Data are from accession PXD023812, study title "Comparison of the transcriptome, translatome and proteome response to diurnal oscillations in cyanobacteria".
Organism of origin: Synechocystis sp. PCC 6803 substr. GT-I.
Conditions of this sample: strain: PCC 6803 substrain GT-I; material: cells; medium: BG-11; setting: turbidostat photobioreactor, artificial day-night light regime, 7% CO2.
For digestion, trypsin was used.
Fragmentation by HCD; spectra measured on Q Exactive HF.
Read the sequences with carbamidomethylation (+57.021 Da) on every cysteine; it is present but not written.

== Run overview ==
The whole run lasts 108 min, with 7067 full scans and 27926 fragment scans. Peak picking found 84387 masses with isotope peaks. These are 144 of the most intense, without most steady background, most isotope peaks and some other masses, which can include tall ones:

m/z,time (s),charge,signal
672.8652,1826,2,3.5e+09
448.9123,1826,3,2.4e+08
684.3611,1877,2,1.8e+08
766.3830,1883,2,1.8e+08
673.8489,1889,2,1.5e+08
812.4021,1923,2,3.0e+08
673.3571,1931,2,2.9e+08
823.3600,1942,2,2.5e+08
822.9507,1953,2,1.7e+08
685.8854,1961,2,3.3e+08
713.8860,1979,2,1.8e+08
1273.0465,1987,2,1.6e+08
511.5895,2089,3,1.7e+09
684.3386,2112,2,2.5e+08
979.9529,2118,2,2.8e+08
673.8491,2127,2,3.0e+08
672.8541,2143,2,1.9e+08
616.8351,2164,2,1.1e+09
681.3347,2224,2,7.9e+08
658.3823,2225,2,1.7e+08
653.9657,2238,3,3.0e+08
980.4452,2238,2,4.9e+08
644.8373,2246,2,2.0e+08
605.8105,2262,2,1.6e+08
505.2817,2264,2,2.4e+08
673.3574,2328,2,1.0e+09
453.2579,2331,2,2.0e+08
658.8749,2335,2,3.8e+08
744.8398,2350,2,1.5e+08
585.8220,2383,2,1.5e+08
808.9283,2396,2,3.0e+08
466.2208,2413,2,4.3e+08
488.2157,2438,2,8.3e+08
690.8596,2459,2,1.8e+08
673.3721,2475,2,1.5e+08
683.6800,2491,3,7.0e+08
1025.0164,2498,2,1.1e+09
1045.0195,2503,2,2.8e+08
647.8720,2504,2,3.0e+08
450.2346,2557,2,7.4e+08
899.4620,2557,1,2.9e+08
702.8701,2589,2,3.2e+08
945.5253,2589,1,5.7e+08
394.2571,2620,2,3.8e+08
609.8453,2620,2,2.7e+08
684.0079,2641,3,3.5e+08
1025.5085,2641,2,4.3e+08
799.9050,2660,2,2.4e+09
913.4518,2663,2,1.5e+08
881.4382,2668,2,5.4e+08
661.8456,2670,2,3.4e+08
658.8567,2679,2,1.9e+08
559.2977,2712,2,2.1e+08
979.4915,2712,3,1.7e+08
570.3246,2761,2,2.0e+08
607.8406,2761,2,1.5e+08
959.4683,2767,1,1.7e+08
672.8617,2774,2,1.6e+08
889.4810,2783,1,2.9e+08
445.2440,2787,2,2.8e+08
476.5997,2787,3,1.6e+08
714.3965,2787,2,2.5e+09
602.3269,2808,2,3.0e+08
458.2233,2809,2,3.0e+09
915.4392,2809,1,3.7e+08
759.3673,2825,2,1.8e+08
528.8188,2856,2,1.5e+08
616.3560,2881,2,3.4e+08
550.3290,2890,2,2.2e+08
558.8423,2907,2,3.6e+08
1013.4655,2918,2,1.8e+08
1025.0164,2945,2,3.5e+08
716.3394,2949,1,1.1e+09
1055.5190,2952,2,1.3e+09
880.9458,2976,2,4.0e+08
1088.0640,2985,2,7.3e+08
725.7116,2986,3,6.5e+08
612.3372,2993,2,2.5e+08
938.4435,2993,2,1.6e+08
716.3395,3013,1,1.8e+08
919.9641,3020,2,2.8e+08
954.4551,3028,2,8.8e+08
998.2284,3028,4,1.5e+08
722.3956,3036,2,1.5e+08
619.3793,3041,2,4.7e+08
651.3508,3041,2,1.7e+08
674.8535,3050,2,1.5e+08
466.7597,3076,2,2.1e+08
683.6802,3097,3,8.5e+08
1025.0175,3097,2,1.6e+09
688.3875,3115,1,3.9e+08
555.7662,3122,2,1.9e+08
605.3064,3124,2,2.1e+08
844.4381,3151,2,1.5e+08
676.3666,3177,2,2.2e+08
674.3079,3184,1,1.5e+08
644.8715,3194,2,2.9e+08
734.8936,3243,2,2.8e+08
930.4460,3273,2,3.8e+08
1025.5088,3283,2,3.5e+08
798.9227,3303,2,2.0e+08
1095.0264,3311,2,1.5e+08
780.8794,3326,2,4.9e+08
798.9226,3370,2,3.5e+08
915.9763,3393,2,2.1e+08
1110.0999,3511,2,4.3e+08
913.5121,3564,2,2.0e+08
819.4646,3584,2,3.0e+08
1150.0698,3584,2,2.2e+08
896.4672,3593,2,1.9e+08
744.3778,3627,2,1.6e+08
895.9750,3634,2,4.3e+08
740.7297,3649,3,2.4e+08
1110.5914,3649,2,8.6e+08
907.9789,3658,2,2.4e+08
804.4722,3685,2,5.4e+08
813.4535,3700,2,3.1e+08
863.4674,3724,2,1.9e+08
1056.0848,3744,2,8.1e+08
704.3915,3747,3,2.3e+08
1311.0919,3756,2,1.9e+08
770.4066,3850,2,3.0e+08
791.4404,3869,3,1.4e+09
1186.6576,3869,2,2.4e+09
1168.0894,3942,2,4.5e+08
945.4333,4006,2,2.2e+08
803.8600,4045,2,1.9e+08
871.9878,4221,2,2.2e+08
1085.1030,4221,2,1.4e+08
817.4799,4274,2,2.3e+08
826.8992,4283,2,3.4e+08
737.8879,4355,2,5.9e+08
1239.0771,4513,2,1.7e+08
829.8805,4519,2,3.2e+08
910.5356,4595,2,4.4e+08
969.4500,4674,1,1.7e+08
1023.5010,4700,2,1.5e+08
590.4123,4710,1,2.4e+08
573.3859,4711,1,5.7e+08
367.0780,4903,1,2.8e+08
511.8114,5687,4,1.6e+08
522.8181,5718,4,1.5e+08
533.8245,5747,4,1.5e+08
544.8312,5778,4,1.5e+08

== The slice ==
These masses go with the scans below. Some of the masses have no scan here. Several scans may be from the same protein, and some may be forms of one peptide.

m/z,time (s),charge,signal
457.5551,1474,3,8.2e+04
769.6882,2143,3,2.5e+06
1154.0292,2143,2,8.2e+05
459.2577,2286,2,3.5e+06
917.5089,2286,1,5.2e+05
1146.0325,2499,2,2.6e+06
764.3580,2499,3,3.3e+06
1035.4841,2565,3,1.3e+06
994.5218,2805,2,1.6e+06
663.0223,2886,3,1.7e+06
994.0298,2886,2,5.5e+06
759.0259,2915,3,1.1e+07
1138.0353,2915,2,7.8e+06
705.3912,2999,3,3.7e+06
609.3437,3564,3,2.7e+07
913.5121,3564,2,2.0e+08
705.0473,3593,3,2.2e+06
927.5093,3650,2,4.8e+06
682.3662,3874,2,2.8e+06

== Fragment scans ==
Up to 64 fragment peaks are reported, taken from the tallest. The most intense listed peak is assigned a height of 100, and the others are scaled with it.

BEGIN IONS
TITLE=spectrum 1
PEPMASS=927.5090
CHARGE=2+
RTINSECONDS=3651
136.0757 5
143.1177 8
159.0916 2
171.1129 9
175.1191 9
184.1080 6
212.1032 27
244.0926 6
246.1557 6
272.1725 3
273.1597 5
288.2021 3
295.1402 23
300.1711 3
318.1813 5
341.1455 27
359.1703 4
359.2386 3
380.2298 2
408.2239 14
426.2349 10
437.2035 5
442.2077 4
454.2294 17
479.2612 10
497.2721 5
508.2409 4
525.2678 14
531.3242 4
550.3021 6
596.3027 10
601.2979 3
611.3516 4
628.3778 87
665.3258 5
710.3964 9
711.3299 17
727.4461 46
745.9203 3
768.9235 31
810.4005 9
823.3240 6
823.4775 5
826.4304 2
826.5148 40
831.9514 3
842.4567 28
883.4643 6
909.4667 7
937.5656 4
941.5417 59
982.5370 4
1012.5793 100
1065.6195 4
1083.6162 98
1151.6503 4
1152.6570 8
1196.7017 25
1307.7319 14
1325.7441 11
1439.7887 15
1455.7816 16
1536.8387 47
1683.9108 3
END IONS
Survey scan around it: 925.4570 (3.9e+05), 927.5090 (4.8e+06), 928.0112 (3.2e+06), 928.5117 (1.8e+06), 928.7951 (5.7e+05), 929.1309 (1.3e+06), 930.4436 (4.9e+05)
Ion assignments:
- 175.1191: y1 +R
- 246.1557: y2 +A
- 359.2386: y3 +I
- 531.3242: y5 +AT
- 628.3778: y6 +P
- 727.4461: y7 +V
- 826.5148: y8 +V
- 941.5417: y9 +D
- 1012.5793: y10 +A
- 1083.6162: y11 +A
- 1196.7017: y12 +L
- 1325.7441: y13 +T(+27.99)
- 1439.7887: y14 +N
- 1536.8387: y15 +P
- 768.9235: y15^2
- 1683.9108: y16 +F
- 171.1129: b2 +GI
- 318.1813: b3 +F
- 611.3516: y6-NH3
- 1307.7319: y13-H2O
- 300.1711: b3-H2O
- 143.1177: a2
- 184.1080: internal PN-CO
- 212.1032: internal PN
- 244.0926: internal NT(+27.99)
- 341.1455: internal PNT(+27.99)
- 359.1703: internal FPN
- 454.2294: internal PNT(+27.99)L
- 525.2678: internal PNT(+27.99)LA
- 596.3027: internal PNT(+27.99)LAA
Peptide candidates:
- GIFPNT(+27.99)LAADVVPATIAR (strong)
Protein: Orange carotenoid-binding protein (slr1963, P74102)

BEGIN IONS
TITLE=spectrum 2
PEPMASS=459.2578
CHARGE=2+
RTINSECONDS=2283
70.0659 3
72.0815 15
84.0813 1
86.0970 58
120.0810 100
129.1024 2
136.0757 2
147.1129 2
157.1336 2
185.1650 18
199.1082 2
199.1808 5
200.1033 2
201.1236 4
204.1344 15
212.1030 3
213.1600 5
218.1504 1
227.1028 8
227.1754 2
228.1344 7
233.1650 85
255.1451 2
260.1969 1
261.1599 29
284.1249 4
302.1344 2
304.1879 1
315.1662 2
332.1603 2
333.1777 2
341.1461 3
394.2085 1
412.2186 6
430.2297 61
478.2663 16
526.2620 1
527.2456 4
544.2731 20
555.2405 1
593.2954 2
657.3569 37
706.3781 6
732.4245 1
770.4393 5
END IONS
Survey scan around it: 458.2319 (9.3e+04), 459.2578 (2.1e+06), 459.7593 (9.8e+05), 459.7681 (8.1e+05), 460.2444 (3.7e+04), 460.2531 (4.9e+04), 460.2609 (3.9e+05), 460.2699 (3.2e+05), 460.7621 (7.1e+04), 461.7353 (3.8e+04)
Ion assignments:
- 147.1129: y1 +K
- 204.1344: y2 +G
- 333.1777: y3 +E
- 430.2297: y4 +P
- 544.2731: y5 +N
- 657.3569: y6 +L
- 770.4393: y7 +L
- 261.1599: b2 +FL
- 129.1024: y1-H2O
- 315.1662: y3-H2O
- 412.2186: y4-H2O
- 526.2620: y5-H2O
- 527.2456: y5-NH3
- 233.1650: a2
- 199.1082: internal PE-CO
- 199.1808: internal LL-CO
- 212.1030: internal NP
- 227.1028: internal PE
- 227.1754: internal LL
- 228.1344: internal LN
- 284.1249: internal PEG
- 341.1461: internal NPE
- 70.0659: immonium P
- 84.0813: immonium K-NH3
- 86.0970: immonium L/I
- 120.0810: immonium F
Peptide candidates:
- FLLNPEGK (very strong)
Protein: Orange carotenoid-binding protein (slr1963, P74102)

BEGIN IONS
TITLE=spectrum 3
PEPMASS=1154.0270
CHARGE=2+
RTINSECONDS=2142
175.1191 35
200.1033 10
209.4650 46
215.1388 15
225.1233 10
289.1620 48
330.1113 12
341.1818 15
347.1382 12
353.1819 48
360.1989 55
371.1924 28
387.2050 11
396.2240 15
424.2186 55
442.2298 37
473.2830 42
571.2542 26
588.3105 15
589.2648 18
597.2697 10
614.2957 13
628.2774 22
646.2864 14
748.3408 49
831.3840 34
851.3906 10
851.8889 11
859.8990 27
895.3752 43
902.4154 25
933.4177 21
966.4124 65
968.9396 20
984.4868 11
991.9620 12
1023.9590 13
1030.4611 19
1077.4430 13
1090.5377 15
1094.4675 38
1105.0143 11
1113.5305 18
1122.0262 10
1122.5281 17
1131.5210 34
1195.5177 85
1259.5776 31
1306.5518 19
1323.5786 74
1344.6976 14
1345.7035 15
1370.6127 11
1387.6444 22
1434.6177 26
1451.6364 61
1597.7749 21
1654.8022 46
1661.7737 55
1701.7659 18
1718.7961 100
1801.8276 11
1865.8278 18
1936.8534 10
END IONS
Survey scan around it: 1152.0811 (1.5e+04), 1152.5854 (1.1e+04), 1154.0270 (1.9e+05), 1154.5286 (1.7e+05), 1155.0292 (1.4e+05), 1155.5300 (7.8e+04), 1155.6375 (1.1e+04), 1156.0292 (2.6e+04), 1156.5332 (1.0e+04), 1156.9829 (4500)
Ion assignments:
- 175.1191: y1 +R
- 289.1620: y2 +N
- 360.1989: y3 +A
- 473.2830: y4 +L
- 588.3105: y5 +D
- 748.3408: y6 +C
- 895.3752: y7 +M(+15.99)
- 966.4124: y8 +A
- 1094.4675: y9 +Q
- 1195.5177: y10 +T
- 1323.5786: y11 +Q
- 1451.6364: y12 +Q
- 1661.7737: y14 +PL
- 831.3840: y14^2
- 1718.7961: y15 +G
- 859.8990: y15^2
- 1865.8278: y16 +M(+15.99)
- 933.4177: y16^2
- 1936.8534: y17 +A
- 968.9396: y17^2
- 371.1924: b3 +EIQ
- 442.2298: b4 +A
- 589.2648: b5 +M(+15.99)
- 646.2864: b6 +G
- 984.4868: b9 +PLQ
- 902.4154: y8-CH4SO
- 1077.4430: y9-NH3
- 1131.5210: y10-CH4SO
- 1259.5776: y11-CH4SO
- 1306.5518: y11-NH3
- 1387.6444: y12-CH4SO
- 1434.6177: y12-NH3
- 1597.7749: y14-CH4SO
- 1654.8022: y15-CH4SO
- 851.3906: y15-NH3^2
- 1801.8276: y16-CH4SO
- 1023.9590: y18-H2O^2
- 225.1233: b2-H2O
- 353.1819: b3-H2O
- 424.2186: b4-H2O
- 571.2542: b5-H2O
- 628.2774: b6-H2O
- 215.1388: a2
- 1122.0262: precursor-CH4SO^2
- 200.1033: internal QA
- 347.1382: internal QAM(+15.99)
- 396.2240: internal GPLQ
- 851.8889: y15-NH3^2 M+1
- 1122.5281: precursor-CH4SO^2 M+1
Peptide candidates:
- EIQAM(+15.99)GPLQQTQAM(+15.99)CDLANR (very strong)
Protein: Orange carotenoid-binding protein (slr1963, P74102)

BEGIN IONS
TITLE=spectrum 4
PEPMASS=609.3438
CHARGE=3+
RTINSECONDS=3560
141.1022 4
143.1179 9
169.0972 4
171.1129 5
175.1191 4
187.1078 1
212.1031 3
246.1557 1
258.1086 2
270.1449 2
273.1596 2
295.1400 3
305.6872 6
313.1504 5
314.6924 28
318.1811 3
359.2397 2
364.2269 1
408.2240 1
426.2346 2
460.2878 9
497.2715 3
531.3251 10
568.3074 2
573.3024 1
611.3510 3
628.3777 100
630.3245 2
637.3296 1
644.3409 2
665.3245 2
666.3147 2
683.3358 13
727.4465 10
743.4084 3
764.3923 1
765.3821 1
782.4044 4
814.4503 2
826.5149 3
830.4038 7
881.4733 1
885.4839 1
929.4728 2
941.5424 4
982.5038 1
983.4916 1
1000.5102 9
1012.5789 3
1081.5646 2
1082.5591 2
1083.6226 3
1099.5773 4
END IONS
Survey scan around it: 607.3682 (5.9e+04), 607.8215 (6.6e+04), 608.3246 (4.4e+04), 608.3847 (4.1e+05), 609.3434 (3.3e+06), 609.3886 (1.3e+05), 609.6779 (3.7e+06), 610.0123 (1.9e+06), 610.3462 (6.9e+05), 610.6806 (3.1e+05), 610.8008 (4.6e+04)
Relative to scan 1, this peptide measures about 27.99 Da lighter. Recurring here: that scan's y3, y5, y6, y7, y8, y9, y10 and y11.
Ion assignments:
- 175.1191: y1 +R
- 246.1557: y2 +A
- 359.2397: y3 +I
- 460.2878: y4 +T
- 531.3251: y5 +A
- 628.3777: y6 +P
- 314.6924: y6^2
- 727.4465: y7 +V
- 364.2269: y7^2
- 826.5149: y8 +V
- 941.5424: y9 +D
- 1012.5789: y10 +A
- 1083.6226: y11 +A
- 171.1129: b2 +GI
- 318.1811: b3 +F
- 630.3245: b6 +PNT
- 743.4084: b7 +L
- 814.4503: b8 +A
- 885.4839: b9 +A
- 1000.5102: b10 +D
- 1099.5773: b11 +V
- 611.3510: y6-NH3
- 305.6872: y6-H2O^2
- 982.5038: b10-H2O
- 983.4916: b10-NH3
- 1081.5646: b11-H2O
- 1082.5591: b11-NH3
- 143.1179: a2
- 141.1022: internal PA-CO
- 169.0972: internal PA
- 212.1031: internal PN
- 258.1086: internal AAD
- 270.1449: internal PAT
- 295.1400: internal PNT-H2O
- 313.1504: internal PNT
- 426.2346: internal PNTL
- 497.2715: internal PNTLA
- 568.3074: internal PNTLAA
Peptide candidates:
- GIFPNTLAADVVPATIAR (very strong)
Protein: Orange carotenoid-binding protein (slr1963, P74102)

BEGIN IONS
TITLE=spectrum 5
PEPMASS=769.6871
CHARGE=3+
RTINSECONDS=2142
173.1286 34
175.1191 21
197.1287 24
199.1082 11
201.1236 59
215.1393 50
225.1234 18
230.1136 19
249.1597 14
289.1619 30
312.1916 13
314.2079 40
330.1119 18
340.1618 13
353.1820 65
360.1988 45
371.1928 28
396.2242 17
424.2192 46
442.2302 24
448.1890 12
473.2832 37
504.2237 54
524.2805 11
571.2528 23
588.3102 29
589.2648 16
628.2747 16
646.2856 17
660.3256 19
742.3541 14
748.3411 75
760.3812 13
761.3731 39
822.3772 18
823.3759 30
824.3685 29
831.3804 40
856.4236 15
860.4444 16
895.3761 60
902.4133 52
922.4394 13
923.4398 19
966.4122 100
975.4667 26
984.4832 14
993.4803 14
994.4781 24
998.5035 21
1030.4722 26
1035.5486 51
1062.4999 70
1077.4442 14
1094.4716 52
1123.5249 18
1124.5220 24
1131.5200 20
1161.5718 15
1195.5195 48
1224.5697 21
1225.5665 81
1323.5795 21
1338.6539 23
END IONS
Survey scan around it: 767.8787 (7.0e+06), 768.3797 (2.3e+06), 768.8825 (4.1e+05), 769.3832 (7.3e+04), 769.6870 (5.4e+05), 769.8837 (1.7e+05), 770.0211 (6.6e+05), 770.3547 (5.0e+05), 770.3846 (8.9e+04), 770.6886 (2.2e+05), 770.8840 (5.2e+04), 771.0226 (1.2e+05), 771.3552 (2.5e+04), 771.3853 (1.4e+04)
Same neutral mass as scan 3, at another charge and at about the same time. Shared peaks include scan 3's y4, y5, y6, y7, y8, y9, y10 and y11.
Ion assignments:
- 175.1191: y1 +R
- 289.1619: y2 +N
- 360.1988: y3 +A
- 473.2832: y4 +L
- 588.3102: y5 +D
- 748.3411: y6 +C
- 895.3761: y7 +M(+15.99)
- 448.1890: y7^2
- 966.4122: y8 +A
- 1094.4716: y9 +Q
- 1195.5195: y10 +T
- 1323.5795: y11 +Q
- 371.1928: b3 +EIQ
- 442.2302: b4 +A
- 589.2648: b5 +M(+15.99)
- 646.2856: b6 +G
- 856.4236: b8 +PL
- 984.4832: b9 +Q
- 831.3804: y7-CH4SO
- 902.4133: y8-CH4SO
- 1030.4722: y9-CH4SO
- 1077.4442: y9-NH3
- 1131.5200: y10-CH4SO
- 822.3772: y14-H2O^2
- 225.1234: b2-H2O
- 353.1820: b3-H2O
- 424.2192: b4-H2O
- 571.2528: b5-H2O
- 628.2747: b6-H2O
- 215.1393: a2
- 230.1136: internal QT
- 396.2242: internal GPLQ
Peptide candidates:
- EIQAM(+15.99)GPLQQTQAM(+15.99)CDLANR (very strong)
Protein: Orange carotenoid-binding protein (slr1963, P74102)

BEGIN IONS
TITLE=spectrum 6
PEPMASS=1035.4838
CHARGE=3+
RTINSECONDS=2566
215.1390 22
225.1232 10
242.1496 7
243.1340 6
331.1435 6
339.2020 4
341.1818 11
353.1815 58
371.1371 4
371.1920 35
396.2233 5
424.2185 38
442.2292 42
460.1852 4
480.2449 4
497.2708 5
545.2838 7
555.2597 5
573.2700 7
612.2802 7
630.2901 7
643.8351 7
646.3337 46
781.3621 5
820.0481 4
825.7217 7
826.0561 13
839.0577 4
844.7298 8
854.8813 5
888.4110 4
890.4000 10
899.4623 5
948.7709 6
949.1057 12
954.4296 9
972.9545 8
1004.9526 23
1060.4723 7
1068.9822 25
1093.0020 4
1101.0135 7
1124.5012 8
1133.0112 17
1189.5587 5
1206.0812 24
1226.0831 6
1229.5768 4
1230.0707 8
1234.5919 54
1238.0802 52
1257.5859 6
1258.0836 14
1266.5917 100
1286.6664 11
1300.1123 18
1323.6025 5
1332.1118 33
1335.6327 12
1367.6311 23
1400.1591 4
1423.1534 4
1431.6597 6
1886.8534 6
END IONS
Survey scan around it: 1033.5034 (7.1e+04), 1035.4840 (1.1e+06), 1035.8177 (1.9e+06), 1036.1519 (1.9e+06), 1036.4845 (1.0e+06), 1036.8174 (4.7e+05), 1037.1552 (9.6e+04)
Relative to scan 3, this peptide measures about 797.39 Da heavier. The peaks in common include scan 3's b3 and b4. Moved by the same mass, divided by the ion's charge: that scan's y16^2 to 1332.1118 (y23^2 here), y17^2 to 1367.6311 (y24^2 here).
Ion assignments:
- 545.2838: y4
- 646.3337: y5 +T
- 1286.6664: y11
- 643.8351: y11^2
- 781.3621: y13^2 +CD
- 854.8813: y14^2 +M(+15.99)
- 890.4000: y15^2 +A
- 954.4296: y16^2 +Q
- 1004.9526: y17^2 +T
- 1068.9822: y18^2 +Q
- 1133.0112: y19^2 +Q
- 1189.5587: y20^2 +L
- 1238.0802: y21^2 +P
- 1266.5917: y22^2 +G
- 1332.1118: y23^2 +M
- 1367.6311: y24^2 +A
- 1431.6597: y25^2 +Q
- 243.1340: b2 +EI
- 371.1920: b3 +Q
- 442.2292: b4 +A
- 573.2700: b5 +M
- 630.2901: b6 +G
- 972.9545: y17-CH4SO^2
- 1060.4723: y18-NH3^2
- 1101.0135: y19-CH4SO^2
- 1124.5012: y19-NH3^2
- 1206.0812: y21-CH4SO^2
- 1229.5768: y21-NH3^2
- 1234.5919: y22-CH4SO^2
- 1257.5859: y22-H2O^2
- 1258.0836: y22-NH3^2
- 1300.1123: y23-CH4SO^2
- 1323.6025: y23-NH3^2
- 1335.6327: y24-CH4SO^2
- 1423.1534: y25-NH3^2
- 225.1232: b2-H2O
- 353.1815: b3-H2O
- 424.2185: b4-H2O
- 555.2597: b5-H2O
- 612.2802: b6-H2O
- 215.1390: a2
- 242.1496: internal IQ
- 331.1435: internal QAM
- 339.2020: internal PLQ
- 396.2233: internal GPLQ
- 460.1852: internal CDLA
- 1230.0707: y21-NH3^2 M+1
Peptide candidates:
- EIQAMGPLQQTQAM(+15.99)CDLANRADTPLCR (very strong)
Protein: Orange carotenoid-binding protein (slr1963, P74102)

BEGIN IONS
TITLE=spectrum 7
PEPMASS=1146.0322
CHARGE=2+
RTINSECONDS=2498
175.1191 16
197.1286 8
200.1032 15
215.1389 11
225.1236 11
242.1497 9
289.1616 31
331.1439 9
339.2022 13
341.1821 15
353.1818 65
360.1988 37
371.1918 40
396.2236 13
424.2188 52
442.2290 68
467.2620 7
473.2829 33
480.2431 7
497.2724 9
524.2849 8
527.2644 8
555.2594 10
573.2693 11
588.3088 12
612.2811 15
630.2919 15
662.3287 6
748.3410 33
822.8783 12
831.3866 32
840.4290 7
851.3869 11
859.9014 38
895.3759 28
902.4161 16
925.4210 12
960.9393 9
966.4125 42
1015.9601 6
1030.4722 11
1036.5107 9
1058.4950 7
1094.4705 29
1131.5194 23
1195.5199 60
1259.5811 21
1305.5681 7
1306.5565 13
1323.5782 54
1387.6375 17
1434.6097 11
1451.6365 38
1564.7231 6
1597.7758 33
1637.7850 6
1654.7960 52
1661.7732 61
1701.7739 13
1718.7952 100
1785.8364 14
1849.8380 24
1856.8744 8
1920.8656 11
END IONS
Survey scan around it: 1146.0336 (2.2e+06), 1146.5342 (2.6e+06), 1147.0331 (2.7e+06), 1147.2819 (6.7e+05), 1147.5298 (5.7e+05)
Against scan 3, the neutral mass is about 15.99 Da lighter. The peaks in common include that scan's y9, y10, y11, y12, y14, y14^2, y15 and y15^2. Shifted by that mass, divided by the ion's charge: that scan's b5 to 573.2693, b6 to 630.2919, y16 to 1849.8380, y16^2 to 925.4210, y17 to 1920.8656.
Ion assignments:
- 175.1191: y1 +R
- 289.1616: y2 +N
- 360.1988: y3 +A
- 473.2829: y4 +L
- 588.3088: y5 +D
- 748.3410: y6 +C
- 895.3759: y7 +M(+15.99)
- 966.4125: y8 +A
- 1094.4705: y9 +Q
- 1195.5199: y10 +T
- 1323.5782: y11 +Q
- 1451.6365: y12 +Q
- 1564.7231: y13 +L
- 1661.7732: y14 +P
- 831.3866: y14^2
- 1718.7952: y15 +G
- 859.9014: y15^2
- 1849.8380: y16 +M
- 925.4210: y16^2
- 1920.8656: y17 +A
- 960.9393: y17^2
- 371.1918: b3 +EIQ
- 442.2290: b4 +A
- 573.2693: b5 +M
- 630.2919: b6 +G
- 840.4290: b8 +PL
- 902.4161: y8-CH4SO
- 1030.4722: y9-CH4SO
- 1131.5194: y10-CH4SO
- 1259.5811: y11-CH4SO
- 1305.5681: y11-H2O
- 1306.5565: y11-NH3
- 1387.6375: y12-CH4SO
- 1434.6097: y12-NH3
- 1597.7758: y14-CH4SO
- 822.8783: y14-NH3^2
- 1654.7960: y15-CH4SO
- 1701.7739: y15-NH3
- 851.3869: y15-NH3^2
- 1785.8364: y16-CH4SO
- 1856.8744: y17-CH4SO
- 1015.9601: y18-H2O^2
- 225.1236: b2-H2O
- 353.1818: b3-H2O
- 424.2188: b4-H2O
- 555.2594: b5-H2O
- 612.2811: b6-H2O
- 215.1389: a2
- 200.1032: internal QA
- 242.1497: internal IQ
- 331.1439: internal QAM
- 339.2022: internal PLQ
- 396.2236: internal GPLQ
- 467.2620: internal PLQQ
Peptide candidates:
- EIQAMGPLQQTQAM(+15.99)CDLANR (very strong)
Protein: Orange carotenoid-binding protein (slr1963, P74102)

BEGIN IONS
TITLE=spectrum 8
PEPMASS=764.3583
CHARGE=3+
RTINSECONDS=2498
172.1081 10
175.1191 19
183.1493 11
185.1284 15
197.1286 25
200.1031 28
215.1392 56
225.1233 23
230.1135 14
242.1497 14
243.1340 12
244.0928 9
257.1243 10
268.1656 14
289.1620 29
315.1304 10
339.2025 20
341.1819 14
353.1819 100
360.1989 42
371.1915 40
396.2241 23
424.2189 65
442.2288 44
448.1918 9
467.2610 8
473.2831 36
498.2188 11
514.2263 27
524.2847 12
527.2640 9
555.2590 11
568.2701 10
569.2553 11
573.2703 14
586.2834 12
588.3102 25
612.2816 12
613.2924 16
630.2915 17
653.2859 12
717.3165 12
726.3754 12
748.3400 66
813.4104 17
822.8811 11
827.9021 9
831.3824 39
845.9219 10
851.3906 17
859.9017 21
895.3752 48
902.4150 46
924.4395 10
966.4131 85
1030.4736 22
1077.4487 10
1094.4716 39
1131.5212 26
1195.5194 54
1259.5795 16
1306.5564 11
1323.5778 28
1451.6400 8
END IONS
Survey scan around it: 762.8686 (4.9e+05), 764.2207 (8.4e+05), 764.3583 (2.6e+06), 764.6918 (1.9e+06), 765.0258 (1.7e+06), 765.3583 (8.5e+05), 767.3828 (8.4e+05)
Same neutral mass as scan 7, in a different charge state and at about the same time. Recurring here: that scan's y7, y8, y9, y10, y11, y12, y14^2 and y15^2.
Ion assignments:
- 175.1191: y1 +R
- 289.1620: y2 +N
- 360.1989: y3 +A
- 473.2831: y4 +L
- 588.3102: y5 +D
- 748.3400: y6 +C
- 895.3752: y7 +M(+15.99)
- 448.1918: y7^2
- 966.4131: y8 +A
- 1094.4716: y9 +Q
- 1195.5194: y10 +T
- 1323.5778: y11 +Q
- 1451.6400: y12 +Q
- 831.3824: y14^2 +PL
- 859.9017: y15^2 +G
- 243.1340: b2 +EI
- 371.1915: b3 +Q
- 442.2288: b4 +A
- 573.2703: b5 +M
- 630.2915: b6 +G
- 902.4150: y8-CH4SO
- 1030.4736: y9-CH4SO
- 1077.4487: y9-NH3
- 1131.5212: y10-CH4SO
- 1259.5795: y11-CH4SO
- 1306.5564: y11-NH3
- 653.2859: y11-H2O^2
- 717.3165: y12-H2O^2
- 822.8811: y14-NH3^2
- 827.9021: y15-CH4SO^2
- 851.3906: y15-NH3^2
- 225.1233: b2-H2O
- 353.1819: b3-H2O
- 424.2189: b4-H2O
- 555.2590: b5-H2O
- 612.2816: b6-H2O
- 215.1392: a2
- 172.1081: internal QA-CO
- 185.1284: internal LA
- 200.1031: internal QA
- 230.1135: internal QT
- 242.1497: internal IQ
- 257.1243: internal QQ
- 268.1656: internal GPL
- 339.2025: internal PLQ
- 396.2241: internal GPLQ
- 467.2610: internal PLQQ
Peptide candidates:
- EIQAMGPLQQTQAM(+15.99)CDLANR (very strong)
Protein: Orange carotenoid-binding protein (slr1963, P74102)

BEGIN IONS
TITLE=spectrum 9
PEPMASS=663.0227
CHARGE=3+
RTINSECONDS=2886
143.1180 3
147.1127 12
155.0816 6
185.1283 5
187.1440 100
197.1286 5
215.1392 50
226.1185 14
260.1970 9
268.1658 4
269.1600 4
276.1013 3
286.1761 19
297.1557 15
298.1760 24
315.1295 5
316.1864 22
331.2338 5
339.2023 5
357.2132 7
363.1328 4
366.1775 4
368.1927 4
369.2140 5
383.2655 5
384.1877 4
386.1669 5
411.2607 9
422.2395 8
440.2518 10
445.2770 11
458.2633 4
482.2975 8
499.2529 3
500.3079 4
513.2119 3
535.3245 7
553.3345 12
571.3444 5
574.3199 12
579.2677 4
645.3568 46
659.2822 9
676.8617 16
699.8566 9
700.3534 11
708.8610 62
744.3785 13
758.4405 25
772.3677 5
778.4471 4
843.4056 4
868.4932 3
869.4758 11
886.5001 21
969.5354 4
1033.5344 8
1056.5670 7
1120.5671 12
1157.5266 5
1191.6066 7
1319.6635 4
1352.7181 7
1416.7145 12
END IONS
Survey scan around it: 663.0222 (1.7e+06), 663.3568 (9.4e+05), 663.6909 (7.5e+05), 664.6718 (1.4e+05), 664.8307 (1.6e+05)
Ion assignments:
- 147.1127: y1 +K
- 260.1970: y2 +L
- 331.2338: y3 +A
- 445.2770: y4 +N
- 574.3199: y5 +E
- 645.3568: y6 +A
- 758.4405: y7 +L
- 886.5001: y8 +Q
- 1033.5344: y9 +M(+15.99)
- 1120.5671: y10 +S
- 1191.6066: y11 +A
- 1319.6635: y13 +GA
- 1416.7145: y14 +P
- 708.8610: y14^2
- 744.3785: y15^2 +A
- 215.1392: b2 +TL
- 316.1864: b3 +T
- 500.3079: b5 +IA
- 571.3444: b6 +A
- 868.4932: y8-H2O
- 869.4758: y8-NH3
- 969.5354: y9-CH4SO
- 1056.5670: y10-CH4SO
- 1352.7181: y14-CH4SO
- 676.8617: y14-CH4SO^2
- 699.8566: y14-H2O^2
- 700.3534: y14-NH3^2
- 197.1286: b2-H2O
- 298.1760: b3-H2O
- 411.2607: b4-H2O
- 482.2975: b5-H2O
- 553.3345: b6-H2O
- 778.4471: b9-H2O
- 187.1440: a2
- 155.0816: internal PG
- 185.1283: internal IA
- 226.1185: internal APG
- 268.1658: internal TIA-H2O
- 276.1013: internal M(+15.99)Q
- 286.1761: internal TIA
- 297.1557: internal AAPG
- 315.1295: internal AEN
- 357.2132: internal TIAA
- 363.1328: internal SM(+15.99)Q
- 384.1877: internal PGAAS
- 386.1669: internal AENA
Peptide candidates:
- TLTIAAPGAASM(+15.99)QLAENALK (very strong)
Protein: Orange carotenoid-binding protein (slr1963, P74102)

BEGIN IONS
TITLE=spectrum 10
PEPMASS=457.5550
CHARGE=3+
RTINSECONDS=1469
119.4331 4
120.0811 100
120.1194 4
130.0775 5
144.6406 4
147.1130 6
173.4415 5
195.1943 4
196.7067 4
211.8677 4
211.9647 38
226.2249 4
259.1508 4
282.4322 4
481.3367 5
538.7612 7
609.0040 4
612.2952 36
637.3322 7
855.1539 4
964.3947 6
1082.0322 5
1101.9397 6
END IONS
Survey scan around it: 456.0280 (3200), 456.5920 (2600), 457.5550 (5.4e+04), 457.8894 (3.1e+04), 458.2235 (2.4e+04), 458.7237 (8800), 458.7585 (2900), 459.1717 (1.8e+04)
Ion assignments:
- 147.1130: y1 +K
- 538.7612: y8^2
- 612.2952: y9^2 +F
- 120.0811: immonium F
Peptide candidates:
- FFREECQNLK (weak)
Protein: Orange carotenoid-binding protein (slr1963, P74102), if the peptide is right

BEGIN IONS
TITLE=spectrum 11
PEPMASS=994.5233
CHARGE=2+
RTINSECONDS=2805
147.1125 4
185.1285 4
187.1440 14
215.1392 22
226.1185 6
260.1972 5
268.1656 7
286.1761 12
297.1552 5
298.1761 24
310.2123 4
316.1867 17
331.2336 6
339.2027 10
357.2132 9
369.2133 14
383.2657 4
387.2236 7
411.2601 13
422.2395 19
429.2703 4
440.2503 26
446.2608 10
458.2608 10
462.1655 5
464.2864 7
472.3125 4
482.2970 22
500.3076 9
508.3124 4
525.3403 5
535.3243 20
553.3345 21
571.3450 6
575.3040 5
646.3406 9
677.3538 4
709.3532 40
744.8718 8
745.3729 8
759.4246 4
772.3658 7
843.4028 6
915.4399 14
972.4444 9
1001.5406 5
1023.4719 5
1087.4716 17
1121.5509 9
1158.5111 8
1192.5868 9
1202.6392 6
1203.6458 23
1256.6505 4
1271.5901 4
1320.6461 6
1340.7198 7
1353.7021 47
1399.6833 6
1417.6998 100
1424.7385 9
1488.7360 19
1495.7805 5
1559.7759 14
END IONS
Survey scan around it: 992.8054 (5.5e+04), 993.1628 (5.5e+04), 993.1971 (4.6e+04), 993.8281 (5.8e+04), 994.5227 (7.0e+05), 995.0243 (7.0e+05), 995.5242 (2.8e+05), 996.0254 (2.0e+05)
Relative to scan 9, the neutral mass is about 0.99 Da heavier. Shared peaks include scan 9's b2, b3, b5, b6, y1, y2 and y3. Moved by the same mass: scan 9's y4 to 446.2608, y5 to 575.3040, y6 to 646.3406, y7 to 759.4246, y10 to 1121.5509.
Ion assignments:
- 147.1125: y1 +K
- 260.1972: y2 +L
- 331.2336: y3 +A
- 446.2608: y4 +N(+0.98)
- 575.3040: y5 +E
- 646.3406: y6 +A
- 759.4246: y7 +L
- 1121.5509: y10 +SM(+15.99)Q
- 1192.5868: y11 +A
- 1320.6461: y13 +GA
- 1417.6998: y14 +P
- 709.3532: y14^2
- 1488.7360: y15 +A
- 744.8718: y15^2
- 1559.7759: y16 +A
- 215.1392: b2 +TL
- 316.1867: b3 +T
- 429.2703: b4 +I
- 500.3076: b5 +A
- 571.3450: b6 +A
- 1256.6505: y13-CH4SO
- 1353.7021: y14-CH4SO
- 1399.6833: y14-H2O
- 677.3538: y14-CH4SO^2
- 1424.7385: y15-CH4SO
- 1495.7805: y16-CH4SO
- 298.1761: b3-H2O
- 411.2601: b4-H2O
- 482.2970: b5-H2O
- 553.3345: b6-H2O
- 187.1440: a2
- 472.3125: a5
- 185.1285: internal IA
- 226.1185: internal APG
- 268.1656: internal TIA-H2O
- 286.1761: internal TIA
- 297.1552: internal AAPG
- 357.2132: internal TIAA
- 745.3729: y15^2 M+1
Peptide candidates:
- TLTIAAPGAASM(+15.99)QLAEN(+0.98)ALK (very strong)
Protein: Orange carotenoid-binding protein (slr1963, P74102)

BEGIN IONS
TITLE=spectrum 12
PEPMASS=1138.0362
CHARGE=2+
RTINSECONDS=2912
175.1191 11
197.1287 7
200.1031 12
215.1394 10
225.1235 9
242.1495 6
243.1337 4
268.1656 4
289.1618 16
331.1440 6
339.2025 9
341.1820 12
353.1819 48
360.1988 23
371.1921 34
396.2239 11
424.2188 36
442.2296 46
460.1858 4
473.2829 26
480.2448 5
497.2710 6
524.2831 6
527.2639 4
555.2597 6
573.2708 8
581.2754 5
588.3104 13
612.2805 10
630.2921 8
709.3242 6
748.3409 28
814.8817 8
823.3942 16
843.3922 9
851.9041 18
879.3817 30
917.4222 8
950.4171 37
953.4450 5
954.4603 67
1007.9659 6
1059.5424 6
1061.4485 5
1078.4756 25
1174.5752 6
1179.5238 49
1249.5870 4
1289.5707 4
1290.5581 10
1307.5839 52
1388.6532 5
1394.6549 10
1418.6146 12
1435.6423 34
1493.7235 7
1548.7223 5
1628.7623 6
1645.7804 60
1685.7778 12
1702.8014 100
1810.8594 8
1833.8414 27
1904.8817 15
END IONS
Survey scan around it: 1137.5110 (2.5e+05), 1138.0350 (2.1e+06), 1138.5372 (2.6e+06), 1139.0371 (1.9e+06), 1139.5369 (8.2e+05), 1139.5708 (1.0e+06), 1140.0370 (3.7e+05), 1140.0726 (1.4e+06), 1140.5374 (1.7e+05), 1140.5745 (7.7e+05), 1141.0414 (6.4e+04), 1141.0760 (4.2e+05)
Against scan 7, the neutral mass is about 15.99 Da lighter. Recurring here: that scan's b5, b6, y1, y2, y3, y4, y5 and y6. Shifted by that mass: scan 7's y7 to 879.3817, y8 to 950.4171, y9 to 1078.4756, y10 to 1179.5238, y11 to 1307.5839.
Ion assignments:
- 175.1191: y1 +R
- 289.1618: y2 +N
- 360.1988: y3 +A
- 473.2829: y4 +L
- 588.3104: y5 +D
- 748.3409: y6 +C
- 879.3817: y7 +M
- 950.4171: y8 +A
- 1078.4756: y9 +Q
- 1179.5238: y10 +T
- 1307.5839: y11 +Q
- 1435.6423: y12 +Q
- 1548.7223: y13 +L
- 1645.7804: y14 +P
- 823.3942: y14^2
- 1702.8014: y15 +G
- 851.9041: y15^2
- 1833.8414: y16 +M
- 917.4222: y16^2
- 1904.8817: y17 +A
- 243.1337: b2 +EI
- 371.1921: b3 +Q
- 442.2296: b4 +A
- 573.2708: b5 +M
- 630.2921: b6 +G
- 1061.4485: y9-NH3
- 1289.5707: y11-H2O
- 1290.5581: y11-NH3
- 1418.6146: y12-NH3
- 1628.7623: y14-NH3
- 814.8817: y14-NH3^2
- 1685.7778: y15-NH3
- 843.3922: y15-NH3^2
- 1007.9659: y18-H2O^2
- 225.1235: b2-H2O
- 353.1819: b3-H2O
- 424.2188: b4-H2O
- 555.2597: b5-H2O
- 612.2805: b6-H2O
- 215.1394: a2
- 200.1031: internal QA
- 242.1495: internal IQ
- 268.1656: internal GPL
- 331.1440: internal QAM
- 339.2025: internal PLQ
- 396.2239: internal GPLQ
- 460.1858: internal CDLA
Peptide candidates:
- EIQAMGPLQQTQAMCDLANR (very strong)
Protein: Orange carotenoid-binding protein (slr1963, P74102)

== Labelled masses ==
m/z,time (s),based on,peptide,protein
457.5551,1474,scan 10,FFREECQNLK (uncertain),"slr1963, if the peptide is right"
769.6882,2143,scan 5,EIQAM(+15.99)GPLQQTQAM(+15.99)CDLANR,slr1963
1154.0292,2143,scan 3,EIQAM(+15.99)GPLQQTQAM(+15.99)CDLANR,slr1963
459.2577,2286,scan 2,FLLNPEGK,slr1963
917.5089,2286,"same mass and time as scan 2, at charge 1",FLLNPEGK,slr1963
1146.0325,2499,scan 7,EIQAMGPLQQTQAM(+15.99)CDLANR,slr1963
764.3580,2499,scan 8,EIQAMGPLQQTQAM(+15.99)CDLANR,slr1963
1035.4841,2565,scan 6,EIQAMGPLQQTQAM(+15.99)CDLANRADTPLCR,slr1963
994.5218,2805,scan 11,TLTIAAPGAASM(+15.99)QLAEN(+0.98)ALK,slr1963
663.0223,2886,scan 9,TLTIAAPGAASM(+15.99)QLAENALK,slr1963
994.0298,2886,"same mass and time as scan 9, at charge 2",TLTIAAPGAASM(+15.99)QLAENALK,slr1963
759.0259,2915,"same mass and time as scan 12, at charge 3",EIQAMGPLQQTQAMCDLANR,slr1963
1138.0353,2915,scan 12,EIQAMGPLQQTQAMCDLANR,slr1963
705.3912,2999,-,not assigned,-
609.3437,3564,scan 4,GIFPNTLAADVVPATIAR,slr1963
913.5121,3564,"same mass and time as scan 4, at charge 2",GIFPNTLAADVVPATIAR,slr1963
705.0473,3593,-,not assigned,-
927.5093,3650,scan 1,GIFPNT(+27.99)LAADVVPATIAR,slr1963
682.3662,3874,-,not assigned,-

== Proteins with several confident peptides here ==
- Scans 1, 2, 3, 4, 5, 6, 7, 8, 9, 11 and 12: 5 peptides of Orange carotenoid-binding protein (slr1963, P74102). These scans cover residues 10-27, 50-96 and 290-297 of its 317 residues. Scan 10 may belong here too.